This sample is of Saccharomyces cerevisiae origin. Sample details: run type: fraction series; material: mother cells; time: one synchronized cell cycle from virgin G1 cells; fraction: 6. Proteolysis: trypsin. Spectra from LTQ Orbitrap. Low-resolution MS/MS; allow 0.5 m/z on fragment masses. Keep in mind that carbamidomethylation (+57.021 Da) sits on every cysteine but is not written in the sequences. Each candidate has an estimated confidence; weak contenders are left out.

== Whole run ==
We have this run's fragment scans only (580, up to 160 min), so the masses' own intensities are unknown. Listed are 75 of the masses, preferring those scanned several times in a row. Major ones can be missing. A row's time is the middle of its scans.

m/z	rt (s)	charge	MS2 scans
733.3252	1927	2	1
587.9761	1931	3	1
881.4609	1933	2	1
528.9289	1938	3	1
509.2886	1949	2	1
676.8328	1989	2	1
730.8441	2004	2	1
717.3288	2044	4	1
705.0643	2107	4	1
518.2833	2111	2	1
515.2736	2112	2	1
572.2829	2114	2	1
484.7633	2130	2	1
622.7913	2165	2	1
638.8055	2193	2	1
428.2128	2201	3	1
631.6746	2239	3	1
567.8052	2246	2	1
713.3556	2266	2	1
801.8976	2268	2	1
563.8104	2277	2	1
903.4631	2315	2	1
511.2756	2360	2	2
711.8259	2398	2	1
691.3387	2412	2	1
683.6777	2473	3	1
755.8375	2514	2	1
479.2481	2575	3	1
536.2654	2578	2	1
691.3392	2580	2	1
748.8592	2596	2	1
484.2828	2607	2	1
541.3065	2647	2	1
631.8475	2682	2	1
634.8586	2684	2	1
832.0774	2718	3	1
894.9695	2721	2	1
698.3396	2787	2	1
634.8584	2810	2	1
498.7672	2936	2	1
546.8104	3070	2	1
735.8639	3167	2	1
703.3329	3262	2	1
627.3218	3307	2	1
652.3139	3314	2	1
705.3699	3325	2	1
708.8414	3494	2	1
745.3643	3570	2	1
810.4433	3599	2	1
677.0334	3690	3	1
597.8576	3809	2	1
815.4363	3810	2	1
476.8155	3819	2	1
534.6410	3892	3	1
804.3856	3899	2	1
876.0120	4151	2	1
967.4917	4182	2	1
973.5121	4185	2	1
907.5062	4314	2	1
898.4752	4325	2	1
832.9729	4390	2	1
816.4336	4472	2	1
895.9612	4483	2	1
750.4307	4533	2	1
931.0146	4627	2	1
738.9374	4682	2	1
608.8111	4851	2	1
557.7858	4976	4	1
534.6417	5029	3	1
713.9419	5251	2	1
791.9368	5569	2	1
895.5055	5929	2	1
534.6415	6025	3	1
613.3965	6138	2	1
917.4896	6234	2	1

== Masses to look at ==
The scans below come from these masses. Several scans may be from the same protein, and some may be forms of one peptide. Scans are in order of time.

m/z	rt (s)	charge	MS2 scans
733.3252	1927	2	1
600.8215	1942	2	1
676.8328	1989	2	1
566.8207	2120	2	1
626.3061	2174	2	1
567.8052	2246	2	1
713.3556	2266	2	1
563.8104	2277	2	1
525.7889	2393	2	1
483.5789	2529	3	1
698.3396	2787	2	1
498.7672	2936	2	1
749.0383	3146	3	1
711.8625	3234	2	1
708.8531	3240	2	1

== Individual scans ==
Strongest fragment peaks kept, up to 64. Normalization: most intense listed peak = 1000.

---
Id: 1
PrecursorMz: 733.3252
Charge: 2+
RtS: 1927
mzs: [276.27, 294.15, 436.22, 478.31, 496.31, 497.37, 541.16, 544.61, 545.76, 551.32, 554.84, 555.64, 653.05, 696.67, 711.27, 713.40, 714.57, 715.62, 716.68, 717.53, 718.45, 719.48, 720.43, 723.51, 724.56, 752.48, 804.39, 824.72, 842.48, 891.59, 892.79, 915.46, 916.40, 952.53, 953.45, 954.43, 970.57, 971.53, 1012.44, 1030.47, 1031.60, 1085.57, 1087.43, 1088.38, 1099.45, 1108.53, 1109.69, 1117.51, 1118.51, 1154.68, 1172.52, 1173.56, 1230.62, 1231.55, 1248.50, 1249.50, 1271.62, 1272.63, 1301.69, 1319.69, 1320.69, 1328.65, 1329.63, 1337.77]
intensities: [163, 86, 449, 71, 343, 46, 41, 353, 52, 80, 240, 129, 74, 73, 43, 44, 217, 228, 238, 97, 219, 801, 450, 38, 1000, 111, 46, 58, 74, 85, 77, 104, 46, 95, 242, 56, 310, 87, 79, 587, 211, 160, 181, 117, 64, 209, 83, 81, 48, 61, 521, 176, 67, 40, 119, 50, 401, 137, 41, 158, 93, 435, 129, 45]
Rank 1: HGVSDQQYDSMAK
Confidence in the match: very high, 99%
Alternatives: n/a
From: Protein SOK2 (SOK2, P53438)
Explained peaks: b3-H2O 276.27; b3 294.15; y4 436.22; b5-H2O 478.31; b5 496.31; b5 13C 497.37; y5 551.32; y6 714.57; precursor-H2O 2+ 724.56; b7 752.48; y7 842.48; b8 915.46; b8 13C 916.40; y8-H2O 952.53; y8-NH3 953.45; y8-NH3 13C 954.43; y8 970.57; y8 13C 971.53; b9-H2O 1012.44; b9 1030.47; b9 13C 1031.60; y9 1085.57; b10-H2O 1099.45; b10 1117.51; b10 13C 1118.51; y10-H2O 1154.68; y10 1172.52; y10 13C 1173.56; b11-H2O 1230.62; b11 1248.50; b11 13C 1249.50; y11 1271.62; y11 13C 1272.63; b12-H2O 1301.69; b12 1319.69; b12 13C 1320.69; y12 1328.65; y12 13C 1329.63

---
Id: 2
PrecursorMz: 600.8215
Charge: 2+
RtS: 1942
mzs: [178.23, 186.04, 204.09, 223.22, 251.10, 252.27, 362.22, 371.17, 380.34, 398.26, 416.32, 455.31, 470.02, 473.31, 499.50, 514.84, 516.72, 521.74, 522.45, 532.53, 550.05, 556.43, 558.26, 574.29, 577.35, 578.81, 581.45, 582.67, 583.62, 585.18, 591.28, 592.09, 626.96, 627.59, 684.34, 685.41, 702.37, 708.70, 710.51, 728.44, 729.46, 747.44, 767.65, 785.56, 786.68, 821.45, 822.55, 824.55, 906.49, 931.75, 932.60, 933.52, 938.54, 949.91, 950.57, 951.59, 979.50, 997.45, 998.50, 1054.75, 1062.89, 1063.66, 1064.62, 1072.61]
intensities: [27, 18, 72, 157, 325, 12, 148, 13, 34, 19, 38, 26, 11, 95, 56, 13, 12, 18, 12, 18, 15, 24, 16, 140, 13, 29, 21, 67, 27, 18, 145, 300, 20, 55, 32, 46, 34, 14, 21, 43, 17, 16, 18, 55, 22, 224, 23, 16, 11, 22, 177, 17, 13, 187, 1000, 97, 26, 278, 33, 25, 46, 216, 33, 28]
Rank 1: none found

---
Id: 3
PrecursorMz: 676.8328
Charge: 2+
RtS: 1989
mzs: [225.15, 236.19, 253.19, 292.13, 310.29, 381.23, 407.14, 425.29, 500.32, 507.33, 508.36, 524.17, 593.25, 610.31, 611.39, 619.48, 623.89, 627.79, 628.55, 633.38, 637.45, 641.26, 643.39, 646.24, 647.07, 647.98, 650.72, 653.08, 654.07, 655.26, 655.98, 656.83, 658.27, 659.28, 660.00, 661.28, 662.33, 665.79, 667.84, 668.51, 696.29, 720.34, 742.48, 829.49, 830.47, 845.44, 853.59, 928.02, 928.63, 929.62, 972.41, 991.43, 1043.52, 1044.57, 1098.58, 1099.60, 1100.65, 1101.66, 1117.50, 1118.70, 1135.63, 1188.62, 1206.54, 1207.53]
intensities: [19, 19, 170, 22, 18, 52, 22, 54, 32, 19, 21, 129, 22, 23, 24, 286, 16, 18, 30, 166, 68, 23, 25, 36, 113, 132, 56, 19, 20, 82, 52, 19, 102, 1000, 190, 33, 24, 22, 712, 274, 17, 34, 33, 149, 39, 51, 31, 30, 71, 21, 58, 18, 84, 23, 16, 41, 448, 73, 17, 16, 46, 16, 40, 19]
Rank 1: DHGDVSNQLYAK[Label:13C(6)]
Confidence in the match: very high, 99%
Alternatives: n/a
From: V-type proton ATPase subunit B (VMA2, P16140)
Explained peaks: a2 225.15; b2 253.19; b3-H2O 292.13; b4-H2O 407.14; b4 425.29; y4 500.32; b5 524.17; b6-H2O 593.25; y11 2+ 619.48; y5 628.55; precursor-H2O 2+ 667.84; y6 742.48; y7 829.49; y7 13C 830.47; y8 928.63; y8 13C 929.62; y9 1043.52; y9 13C 1044.57; y10 1100.65

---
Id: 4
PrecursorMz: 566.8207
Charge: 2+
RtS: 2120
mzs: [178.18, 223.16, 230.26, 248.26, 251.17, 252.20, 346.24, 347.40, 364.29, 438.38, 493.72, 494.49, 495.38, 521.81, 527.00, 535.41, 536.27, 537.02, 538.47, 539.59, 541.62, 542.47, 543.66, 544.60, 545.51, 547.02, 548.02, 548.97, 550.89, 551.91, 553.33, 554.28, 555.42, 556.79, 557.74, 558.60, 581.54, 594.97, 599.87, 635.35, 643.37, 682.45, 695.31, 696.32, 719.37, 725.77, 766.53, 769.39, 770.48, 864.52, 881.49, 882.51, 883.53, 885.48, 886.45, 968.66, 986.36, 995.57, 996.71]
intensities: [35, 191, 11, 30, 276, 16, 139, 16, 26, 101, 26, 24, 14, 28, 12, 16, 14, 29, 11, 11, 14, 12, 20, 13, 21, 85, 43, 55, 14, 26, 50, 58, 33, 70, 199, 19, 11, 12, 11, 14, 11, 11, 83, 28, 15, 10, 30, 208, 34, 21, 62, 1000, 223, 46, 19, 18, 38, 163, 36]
Rank 1: HIISEDALTK[Label:13C(6)]
Confidence in the match: very high, 99%
Alternatives: n/a
From: Mitochondrial import inner membrane translocase subunit TIM54 (TIM54, P47045)
Explained peaks: a2 223.16; b2 251.17; b3-H2O 346.24; b3 364.29; y4 438.38; y5 553.33; precursor-H2O 2+ 557.74; b6 695.31; b6 13C 696.32; b7 766.53; y7 769.39; y7 13C 770.48; y8-H2O 864.52; y8 882.51; y8 13C 883.53; y9 995.57; y9 13C 996.71

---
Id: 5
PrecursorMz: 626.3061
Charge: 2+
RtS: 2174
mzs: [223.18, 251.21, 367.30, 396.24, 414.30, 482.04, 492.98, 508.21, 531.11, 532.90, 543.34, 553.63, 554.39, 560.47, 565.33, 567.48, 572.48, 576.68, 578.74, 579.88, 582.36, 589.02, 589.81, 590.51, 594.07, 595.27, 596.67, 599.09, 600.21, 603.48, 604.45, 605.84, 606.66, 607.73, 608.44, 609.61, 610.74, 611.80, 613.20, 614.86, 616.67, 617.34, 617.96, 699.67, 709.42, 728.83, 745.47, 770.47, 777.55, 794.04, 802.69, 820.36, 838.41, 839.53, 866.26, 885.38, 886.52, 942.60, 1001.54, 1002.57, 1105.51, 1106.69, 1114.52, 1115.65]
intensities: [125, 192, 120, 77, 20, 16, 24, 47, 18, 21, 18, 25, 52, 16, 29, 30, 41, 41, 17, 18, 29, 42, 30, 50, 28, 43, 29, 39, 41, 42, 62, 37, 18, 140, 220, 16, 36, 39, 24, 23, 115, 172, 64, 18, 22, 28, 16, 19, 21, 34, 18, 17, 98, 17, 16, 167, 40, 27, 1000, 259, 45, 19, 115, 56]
Rank 1: HIYENIDGYK
Confidence in the match: very high, 99%
Alternatives: n/a
From: Ty transcription activator TEC1 (TEC1, P18412)
Explained peaks: a2 223.18; b2 251.21; y3 367.30; b3-H2O 396.24; y5 595.27; precursor-H2O 2+ 617.34; y6 709.42; y7 838.41; y7 13C 839.53; b7 885.38; b7 13C 886.52; y8 1001.54; y8 13C 1002.57; b9 1105.51; b9 13C 1106.69; y9 1114.52; y9 13C 1115.65

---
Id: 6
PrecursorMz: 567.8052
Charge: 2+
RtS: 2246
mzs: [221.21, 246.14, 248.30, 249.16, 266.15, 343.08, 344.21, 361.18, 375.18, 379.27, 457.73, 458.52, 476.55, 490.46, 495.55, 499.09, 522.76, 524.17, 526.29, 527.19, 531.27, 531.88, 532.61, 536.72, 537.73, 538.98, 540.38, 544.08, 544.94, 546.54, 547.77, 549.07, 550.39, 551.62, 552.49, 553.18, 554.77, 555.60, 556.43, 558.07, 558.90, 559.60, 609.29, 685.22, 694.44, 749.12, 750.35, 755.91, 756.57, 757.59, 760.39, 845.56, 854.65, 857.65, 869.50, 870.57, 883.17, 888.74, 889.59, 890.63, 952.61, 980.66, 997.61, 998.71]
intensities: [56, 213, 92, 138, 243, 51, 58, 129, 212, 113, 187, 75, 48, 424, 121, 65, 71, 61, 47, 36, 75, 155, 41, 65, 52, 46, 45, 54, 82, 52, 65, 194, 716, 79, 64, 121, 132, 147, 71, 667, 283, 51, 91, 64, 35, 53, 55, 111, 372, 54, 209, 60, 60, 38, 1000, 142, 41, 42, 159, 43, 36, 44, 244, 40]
Rank 1: HQIFLDEAR[Label:13C(6)]
Confidence in the match: very high, 99%
Alternatives: n/a
From: Cytosolic neutral trehalase (NTH1, P32356) (or a close relative)
Explained peaks: b2-NH3 249.16; b2 266.15; b3-H2O 361.18; b3 379.27; y8-H2O 2+ 490.46; b4 526.29; y5 609.29; y6 756.57; y6 13C 757.59; y7 869.50; y7 13C 870.57; y8 997.61; y8 13C 998.71

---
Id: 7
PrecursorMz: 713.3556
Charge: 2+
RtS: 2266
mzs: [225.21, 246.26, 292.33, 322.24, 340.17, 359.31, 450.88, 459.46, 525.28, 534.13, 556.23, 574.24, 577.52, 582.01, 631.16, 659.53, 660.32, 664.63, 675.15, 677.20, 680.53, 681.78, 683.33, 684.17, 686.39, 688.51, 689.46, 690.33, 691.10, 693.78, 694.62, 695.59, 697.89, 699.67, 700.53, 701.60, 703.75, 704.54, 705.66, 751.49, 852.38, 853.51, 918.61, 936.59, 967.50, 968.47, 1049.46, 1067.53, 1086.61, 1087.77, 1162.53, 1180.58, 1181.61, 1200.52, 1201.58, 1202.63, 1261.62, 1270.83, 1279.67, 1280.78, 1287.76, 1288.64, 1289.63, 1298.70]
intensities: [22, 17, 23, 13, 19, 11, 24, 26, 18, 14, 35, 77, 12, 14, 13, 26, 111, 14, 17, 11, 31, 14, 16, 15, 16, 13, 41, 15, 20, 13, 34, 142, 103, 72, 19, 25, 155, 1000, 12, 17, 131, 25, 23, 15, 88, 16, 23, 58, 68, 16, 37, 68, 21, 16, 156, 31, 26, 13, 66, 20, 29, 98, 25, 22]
Rank 1: unknown

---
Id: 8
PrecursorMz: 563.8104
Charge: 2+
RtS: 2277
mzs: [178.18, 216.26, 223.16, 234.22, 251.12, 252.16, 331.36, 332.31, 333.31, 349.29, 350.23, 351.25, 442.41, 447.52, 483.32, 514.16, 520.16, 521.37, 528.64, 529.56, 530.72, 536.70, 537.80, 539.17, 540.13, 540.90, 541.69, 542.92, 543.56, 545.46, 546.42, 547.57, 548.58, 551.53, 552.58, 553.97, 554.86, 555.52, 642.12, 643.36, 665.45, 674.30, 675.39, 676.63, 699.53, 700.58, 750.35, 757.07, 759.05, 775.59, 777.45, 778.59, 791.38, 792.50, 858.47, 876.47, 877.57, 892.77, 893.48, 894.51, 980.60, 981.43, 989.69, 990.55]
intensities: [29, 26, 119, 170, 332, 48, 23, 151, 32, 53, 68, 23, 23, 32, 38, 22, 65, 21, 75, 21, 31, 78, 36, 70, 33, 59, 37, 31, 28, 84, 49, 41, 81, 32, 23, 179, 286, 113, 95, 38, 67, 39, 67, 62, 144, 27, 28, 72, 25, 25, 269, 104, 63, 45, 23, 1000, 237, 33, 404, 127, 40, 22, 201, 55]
Rank 1: HLVSEVLDSK
Confidence in the match: very high, 99%
Alternatives: n/a
From: Altered inheritance of mitochondria protein 46, mitochondrial (AIM46, P38885)
Explained peaks: y2-H2O 216.26; a2 223.16; y2 234.22; b2 251.12; b3-H2O 332.31; y3 349.29; b3 350.23; b3 13C 351.25; precursor-H2O 2+ 554.86; b6 665.45; y7 777.45; y7 13C 778.59; y8-H2O 858.47; y8 876.47; y8 13C 877.57; b8 893.48; b8 13C 894.51; b9 980.60; b9 13C 981.43; y9 989.69; y9 13C 990.55

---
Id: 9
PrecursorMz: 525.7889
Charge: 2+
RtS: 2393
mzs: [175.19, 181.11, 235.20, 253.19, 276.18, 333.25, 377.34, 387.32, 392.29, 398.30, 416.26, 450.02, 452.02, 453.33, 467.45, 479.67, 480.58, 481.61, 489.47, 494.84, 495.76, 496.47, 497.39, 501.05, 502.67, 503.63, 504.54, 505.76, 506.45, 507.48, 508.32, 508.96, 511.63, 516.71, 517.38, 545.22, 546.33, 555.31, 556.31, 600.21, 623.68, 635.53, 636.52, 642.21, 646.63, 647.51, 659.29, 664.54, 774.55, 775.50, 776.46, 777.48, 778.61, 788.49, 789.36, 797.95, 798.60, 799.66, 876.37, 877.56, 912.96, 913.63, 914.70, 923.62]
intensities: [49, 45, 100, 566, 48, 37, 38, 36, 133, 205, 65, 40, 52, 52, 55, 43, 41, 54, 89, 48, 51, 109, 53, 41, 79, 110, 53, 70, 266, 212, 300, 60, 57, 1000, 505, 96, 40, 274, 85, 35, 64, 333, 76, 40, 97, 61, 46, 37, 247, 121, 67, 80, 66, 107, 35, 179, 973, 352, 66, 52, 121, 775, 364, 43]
Rank 1: HDYELIVR[Label:13C(6)]
Confidence in the match: very high, 98%
Alternatives: n/a
From: Vacuolar segregation protein 7 (VAC7, P53950)
Explained peaks: y1 181.11; b2-H2O 235.20; b2 253.19; b3-H2O 398.30; b3 416.26; y4-NH3 489.47; y4 506.45; precursor-H2O 2+ 516.71; b4 545.22; b4 13C 546.33; y5 635.53; y5 13C 636.52; y6 798.60; y6 13C 799.66; y7 913.63; y7 13C 914.70

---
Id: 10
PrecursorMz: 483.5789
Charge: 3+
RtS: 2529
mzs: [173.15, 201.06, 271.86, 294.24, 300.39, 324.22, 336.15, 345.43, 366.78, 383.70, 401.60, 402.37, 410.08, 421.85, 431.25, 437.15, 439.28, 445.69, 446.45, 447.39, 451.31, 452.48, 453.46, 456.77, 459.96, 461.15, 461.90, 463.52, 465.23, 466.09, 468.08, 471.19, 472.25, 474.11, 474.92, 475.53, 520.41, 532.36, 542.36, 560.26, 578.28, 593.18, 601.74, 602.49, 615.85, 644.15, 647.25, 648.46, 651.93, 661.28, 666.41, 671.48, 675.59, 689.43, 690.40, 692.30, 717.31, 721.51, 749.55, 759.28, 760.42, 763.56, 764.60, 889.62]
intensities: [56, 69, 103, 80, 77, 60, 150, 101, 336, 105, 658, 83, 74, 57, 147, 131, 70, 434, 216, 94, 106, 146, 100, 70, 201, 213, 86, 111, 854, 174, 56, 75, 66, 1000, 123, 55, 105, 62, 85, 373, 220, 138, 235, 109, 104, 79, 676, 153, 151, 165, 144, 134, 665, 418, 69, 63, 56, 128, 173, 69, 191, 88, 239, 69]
Rank 1: VFREDIEEHFK
Confidence in the match: very high, 99%
Alternatives: n/a
From: Nuclear protein STH1/NPS1 (STH1, P32597)
Explained peaks: y2 294.24; b5 2+ 324.22; y5 2+ 345.43; y6 2+ or y9 3+ 401.60; y3 431.25; b7 2+ 445.69; b4 532.36; y4 560.26; b9 2+ 578.28; y9 2+ 601.74; b5 647.25; b10 2+ 651.93; y10 2+ 675.59; y5 689.43; y5 13C 690.40; b6 760.42

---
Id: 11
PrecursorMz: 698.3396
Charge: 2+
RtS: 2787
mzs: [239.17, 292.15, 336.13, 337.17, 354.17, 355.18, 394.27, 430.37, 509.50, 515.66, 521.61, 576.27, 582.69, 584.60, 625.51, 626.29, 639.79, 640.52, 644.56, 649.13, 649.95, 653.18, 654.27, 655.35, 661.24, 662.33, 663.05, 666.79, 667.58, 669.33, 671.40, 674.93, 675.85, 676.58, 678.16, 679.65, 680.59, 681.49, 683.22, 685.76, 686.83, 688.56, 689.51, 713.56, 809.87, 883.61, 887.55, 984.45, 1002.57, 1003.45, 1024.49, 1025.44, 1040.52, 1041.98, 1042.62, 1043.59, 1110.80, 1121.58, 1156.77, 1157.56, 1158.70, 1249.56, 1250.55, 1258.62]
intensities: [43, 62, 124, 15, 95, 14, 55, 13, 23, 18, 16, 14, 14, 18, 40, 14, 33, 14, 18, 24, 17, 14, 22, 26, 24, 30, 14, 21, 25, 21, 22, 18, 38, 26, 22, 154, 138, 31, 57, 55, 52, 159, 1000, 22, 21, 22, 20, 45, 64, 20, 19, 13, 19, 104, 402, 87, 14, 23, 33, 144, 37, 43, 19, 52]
Rank 1: HTDPTFGMDLQK[Label:13C(6)]
Confidence in the match: very high, 99%
Alternatives: n/a
From: Putative redox protein FMP46, mitochondrial (FMP46, P36141)
Explained peaks: b2 239.17; b3-H2O 336.13; b3 354.17; b3 13C 355.18; y3 394.27; a6 671.40; precursor-H2O 2+ 689.51; b8 887.55; b9-H2O 984.45; b9 1002.57; b9 13C 1003.45; y9 1042.62; y9 13C 1043.59; y10 1157.56; y10 13C 1158.70; y11 1258.62

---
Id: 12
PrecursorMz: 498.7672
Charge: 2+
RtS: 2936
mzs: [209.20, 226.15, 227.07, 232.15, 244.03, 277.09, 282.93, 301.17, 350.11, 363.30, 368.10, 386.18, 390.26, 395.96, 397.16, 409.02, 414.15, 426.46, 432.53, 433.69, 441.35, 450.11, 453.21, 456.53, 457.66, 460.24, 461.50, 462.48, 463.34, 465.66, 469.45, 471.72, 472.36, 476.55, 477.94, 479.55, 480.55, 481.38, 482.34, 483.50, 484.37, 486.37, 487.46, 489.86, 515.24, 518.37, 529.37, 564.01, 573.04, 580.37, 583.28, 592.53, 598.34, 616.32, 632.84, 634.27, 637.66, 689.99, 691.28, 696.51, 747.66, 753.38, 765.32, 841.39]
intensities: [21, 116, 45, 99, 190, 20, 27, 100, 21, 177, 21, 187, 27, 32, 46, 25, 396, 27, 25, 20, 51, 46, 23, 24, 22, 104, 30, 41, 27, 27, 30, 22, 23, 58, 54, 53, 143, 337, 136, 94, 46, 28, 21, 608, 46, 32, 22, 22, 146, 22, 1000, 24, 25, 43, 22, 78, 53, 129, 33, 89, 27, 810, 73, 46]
Rank 1: DQGITLMGR[Label:13C(6)]
Confidence in the match: very high, 99%
Alternatives: n/a
From: Sec sixty-one protein homolog (SSH1, P38353)
Explained peaks: b2-H2O 226.15; b2 244.03; b3 301.17; a4 386.18; b4-NH3 397.16; b4 414.15; precursor-H2O 2+ 489.86; b5 515.24; y5 583.28; y6 696.51; y7 753.38

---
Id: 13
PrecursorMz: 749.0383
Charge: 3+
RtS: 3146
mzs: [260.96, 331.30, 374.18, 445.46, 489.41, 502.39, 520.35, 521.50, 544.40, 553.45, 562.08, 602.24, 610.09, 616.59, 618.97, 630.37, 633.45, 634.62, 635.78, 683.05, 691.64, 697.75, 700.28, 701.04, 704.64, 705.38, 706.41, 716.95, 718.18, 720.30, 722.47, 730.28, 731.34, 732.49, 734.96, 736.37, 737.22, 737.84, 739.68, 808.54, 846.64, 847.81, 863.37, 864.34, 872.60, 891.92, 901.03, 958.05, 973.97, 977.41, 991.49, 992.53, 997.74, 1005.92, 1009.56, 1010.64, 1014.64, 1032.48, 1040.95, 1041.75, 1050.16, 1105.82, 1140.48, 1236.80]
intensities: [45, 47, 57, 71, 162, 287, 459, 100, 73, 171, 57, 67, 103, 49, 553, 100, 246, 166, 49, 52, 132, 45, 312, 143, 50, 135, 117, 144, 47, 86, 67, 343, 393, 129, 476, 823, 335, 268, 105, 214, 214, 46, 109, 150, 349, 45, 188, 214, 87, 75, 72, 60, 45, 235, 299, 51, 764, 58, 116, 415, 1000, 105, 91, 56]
Rank 1: HPTVATEQLQMYDTQGNLAK
Confidence in the match: very high, 99%
Alternatives: n/a
From: 5'-3' exoribonuclease 2 (RAT1, Q02792)
Explained peaks: y3 331.30; y4 445.46; b9 2+ 489.41; y5 502.39; b10-H2O 2+ 544.40; b10 2+ 553.45; b11-H2O 2+ 610.09; b11 2+ 618.97; y6 630.37; y12 2+ or b12-H2O 2+ 691.64; b12 2+ 700.28; y7 731.34; y7 13C 732.49; b7 736.37; b7 13C 737.22; b14 2+ 808.54; y8 846.64; y8 13C 847.81; b15-H2O 2+ 863.37; b8 864.34; b15 2+ 872.60; b16-H2O 2+ 891.92; b16 2+ 901.03; b17 2+ 958.05; b9 977.41; y9-H2O 991.49; y9 1009.56; y9 13C 1010.64; b18 2+ 1014.64; b19-H2O 2+ 1040.95; b19 2+ 1050.16; b10 1105.82; y10 1140.48; b11 1236.80

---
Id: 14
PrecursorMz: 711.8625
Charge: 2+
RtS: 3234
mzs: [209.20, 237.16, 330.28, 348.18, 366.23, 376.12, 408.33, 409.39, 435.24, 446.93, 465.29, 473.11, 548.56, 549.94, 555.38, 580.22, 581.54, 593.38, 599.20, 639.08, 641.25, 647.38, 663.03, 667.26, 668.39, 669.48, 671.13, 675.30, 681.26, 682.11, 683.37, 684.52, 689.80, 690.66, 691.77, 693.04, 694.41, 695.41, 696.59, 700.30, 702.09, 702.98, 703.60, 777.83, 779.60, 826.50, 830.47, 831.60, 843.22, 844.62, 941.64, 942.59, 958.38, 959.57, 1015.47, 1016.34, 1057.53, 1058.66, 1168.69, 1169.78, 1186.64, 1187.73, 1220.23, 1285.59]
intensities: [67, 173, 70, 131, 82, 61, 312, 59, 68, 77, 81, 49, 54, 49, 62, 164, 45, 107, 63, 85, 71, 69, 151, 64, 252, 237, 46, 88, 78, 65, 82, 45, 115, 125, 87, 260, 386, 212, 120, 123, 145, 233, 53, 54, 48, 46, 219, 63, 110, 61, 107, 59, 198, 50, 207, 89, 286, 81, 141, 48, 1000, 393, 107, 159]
Rank 1: HVEVQLMGDGFGK[Label:13C(6)]
Confidence in the match: moderate, 80%
Alternatives: n/a
From: Urea amidolyase (DUR1,2, P32528), if the peptide is right
Explained peaks: a2 209.20; b2 237.16; b3-H2O 348.18; b3 366.23; b4 465.29; b5 593.38; y7-NH3 700.30; precursor-H2O 2+ 702.98; y8 830.47; y8 13C 831.60; y9 958.38; y9 13C 959.57; y10 1057.53; y10 13C 1058.66; y11 1186.64; y11 13C 1187.73; y12 1285.59

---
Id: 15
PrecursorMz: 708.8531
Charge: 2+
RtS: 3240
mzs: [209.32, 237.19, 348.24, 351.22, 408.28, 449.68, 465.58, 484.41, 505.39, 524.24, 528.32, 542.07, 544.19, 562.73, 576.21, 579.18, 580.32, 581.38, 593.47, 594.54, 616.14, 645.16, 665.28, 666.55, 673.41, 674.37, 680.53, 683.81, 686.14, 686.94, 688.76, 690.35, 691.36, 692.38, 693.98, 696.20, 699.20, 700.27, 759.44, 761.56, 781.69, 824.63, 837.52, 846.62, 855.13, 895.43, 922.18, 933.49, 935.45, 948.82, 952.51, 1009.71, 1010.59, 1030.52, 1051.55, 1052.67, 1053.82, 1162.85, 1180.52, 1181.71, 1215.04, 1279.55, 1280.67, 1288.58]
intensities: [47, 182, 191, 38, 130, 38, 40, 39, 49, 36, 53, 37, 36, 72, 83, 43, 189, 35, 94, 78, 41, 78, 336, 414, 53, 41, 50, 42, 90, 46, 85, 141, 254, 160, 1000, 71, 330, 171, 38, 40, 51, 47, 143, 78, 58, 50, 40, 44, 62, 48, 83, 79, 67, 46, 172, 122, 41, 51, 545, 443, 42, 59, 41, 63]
Rank 1: HVEVQLMGDGFGK
Confidence in the match: very high, 99%
Alternatives: n/a
From: Urea amidolyase (DUR1,2, P32528)
Explained peaks: a2 209.32; b2 237.19; b3-H2O 348.24; y3 351.22; y4 408.28; b5-NH3 576.21; y6 580.32; y6 13C 581.38; b5 593.47; b7 837.52; y9-NH3 935.45; y9 952.51; y10 1051.55; y10 13C 1052.67; y11 1180.52; y11 13C 1181.71

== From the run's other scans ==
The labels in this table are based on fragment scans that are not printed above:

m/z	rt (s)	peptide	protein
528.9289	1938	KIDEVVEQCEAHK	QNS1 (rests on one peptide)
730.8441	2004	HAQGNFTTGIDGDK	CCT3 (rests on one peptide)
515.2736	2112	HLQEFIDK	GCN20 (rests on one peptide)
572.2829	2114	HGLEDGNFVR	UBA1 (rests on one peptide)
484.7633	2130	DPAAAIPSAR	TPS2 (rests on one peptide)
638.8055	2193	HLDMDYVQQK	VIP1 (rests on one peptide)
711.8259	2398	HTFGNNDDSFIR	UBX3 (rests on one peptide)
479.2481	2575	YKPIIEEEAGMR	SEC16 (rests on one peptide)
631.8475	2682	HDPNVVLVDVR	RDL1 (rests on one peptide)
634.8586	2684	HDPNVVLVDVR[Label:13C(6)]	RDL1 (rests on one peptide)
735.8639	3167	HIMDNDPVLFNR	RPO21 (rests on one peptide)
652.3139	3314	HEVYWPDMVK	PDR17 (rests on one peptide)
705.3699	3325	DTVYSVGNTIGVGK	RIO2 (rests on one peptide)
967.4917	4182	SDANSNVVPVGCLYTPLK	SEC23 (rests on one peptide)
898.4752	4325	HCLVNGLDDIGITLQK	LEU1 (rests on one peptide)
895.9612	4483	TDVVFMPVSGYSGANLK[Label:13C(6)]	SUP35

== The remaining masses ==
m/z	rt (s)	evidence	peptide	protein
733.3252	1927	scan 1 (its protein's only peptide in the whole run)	HGVSDQQYDSMAK	SOK2 (rests on one peptide)
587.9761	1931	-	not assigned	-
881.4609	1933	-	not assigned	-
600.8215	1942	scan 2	not assigned	-
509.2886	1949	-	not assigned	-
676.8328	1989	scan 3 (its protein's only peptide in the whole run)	DHGDVSNQLYAK[Label:13C(6)]	VMA2 (rests on one peptide)
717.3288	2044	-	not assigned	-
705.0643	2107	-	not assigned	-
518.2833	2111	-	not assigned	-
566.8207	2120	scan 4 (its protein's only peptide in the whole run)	HIISEDALTK[Label:13C(6)]	TIM54 (rests on one peptide)
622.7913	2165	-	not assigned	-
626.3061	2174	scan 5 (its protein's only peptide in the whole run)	HIYENIDGYK	TEC1 (rests on one peptide)
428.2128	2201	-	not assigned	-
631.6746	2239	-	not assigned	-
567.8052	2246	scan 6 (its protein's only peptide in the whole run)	HQIFLDEAR[Label:13C(6)]	NTH1 (or a close relative) (rests on one peptide)
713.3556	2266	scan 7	not assigned	-
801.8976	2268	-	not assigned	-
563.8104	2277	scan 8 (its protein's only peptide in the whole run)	HLVSEVLDSK	AIM46 (rests on one peptide)
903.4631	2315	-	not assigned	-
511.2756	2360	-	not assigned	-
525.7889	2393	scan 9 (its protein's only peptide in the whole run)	HDYELIVR[Label:13C(6)]	VAC7 (rests on one peptide)
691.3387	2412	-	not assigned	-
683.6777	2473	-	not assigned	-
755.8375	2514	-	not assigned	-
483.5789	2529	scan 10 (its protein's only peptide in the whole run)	VFREDIEEHFK	STH1 (rests on one peptide)
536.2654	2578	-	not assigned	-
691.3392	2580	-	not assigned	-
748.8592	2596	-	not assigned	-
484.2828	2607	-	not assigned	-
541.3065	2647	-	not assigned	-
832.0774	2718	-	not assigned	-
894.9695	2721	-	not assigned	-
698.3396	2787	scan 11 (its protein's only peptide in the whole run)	HTDPTFGMDLQK[Label:13C(6)]	FMP46 (rests on one peptide)
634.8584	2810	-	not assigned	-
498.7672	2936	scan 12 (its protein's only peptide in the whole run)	DQGITLMGR[Label:13C(6)]	SSH1 (rests on one peptide)
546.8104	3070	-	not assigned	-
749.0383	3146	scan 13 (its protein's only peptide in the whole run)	HPTVATEQLQMYDTQGNLAK	RAT1 (rests on one peptide)
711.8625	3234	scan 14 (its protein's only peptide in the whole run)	HVEVQLMGDGFGK[Label:13C(6)] (uncertain)	DUR1,2, if the peptide is right (rests on one peptide)
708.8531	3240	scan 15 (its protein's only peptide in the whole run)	HVEVQLMGDGFGK	DUR1,2 (rests on one peptide)
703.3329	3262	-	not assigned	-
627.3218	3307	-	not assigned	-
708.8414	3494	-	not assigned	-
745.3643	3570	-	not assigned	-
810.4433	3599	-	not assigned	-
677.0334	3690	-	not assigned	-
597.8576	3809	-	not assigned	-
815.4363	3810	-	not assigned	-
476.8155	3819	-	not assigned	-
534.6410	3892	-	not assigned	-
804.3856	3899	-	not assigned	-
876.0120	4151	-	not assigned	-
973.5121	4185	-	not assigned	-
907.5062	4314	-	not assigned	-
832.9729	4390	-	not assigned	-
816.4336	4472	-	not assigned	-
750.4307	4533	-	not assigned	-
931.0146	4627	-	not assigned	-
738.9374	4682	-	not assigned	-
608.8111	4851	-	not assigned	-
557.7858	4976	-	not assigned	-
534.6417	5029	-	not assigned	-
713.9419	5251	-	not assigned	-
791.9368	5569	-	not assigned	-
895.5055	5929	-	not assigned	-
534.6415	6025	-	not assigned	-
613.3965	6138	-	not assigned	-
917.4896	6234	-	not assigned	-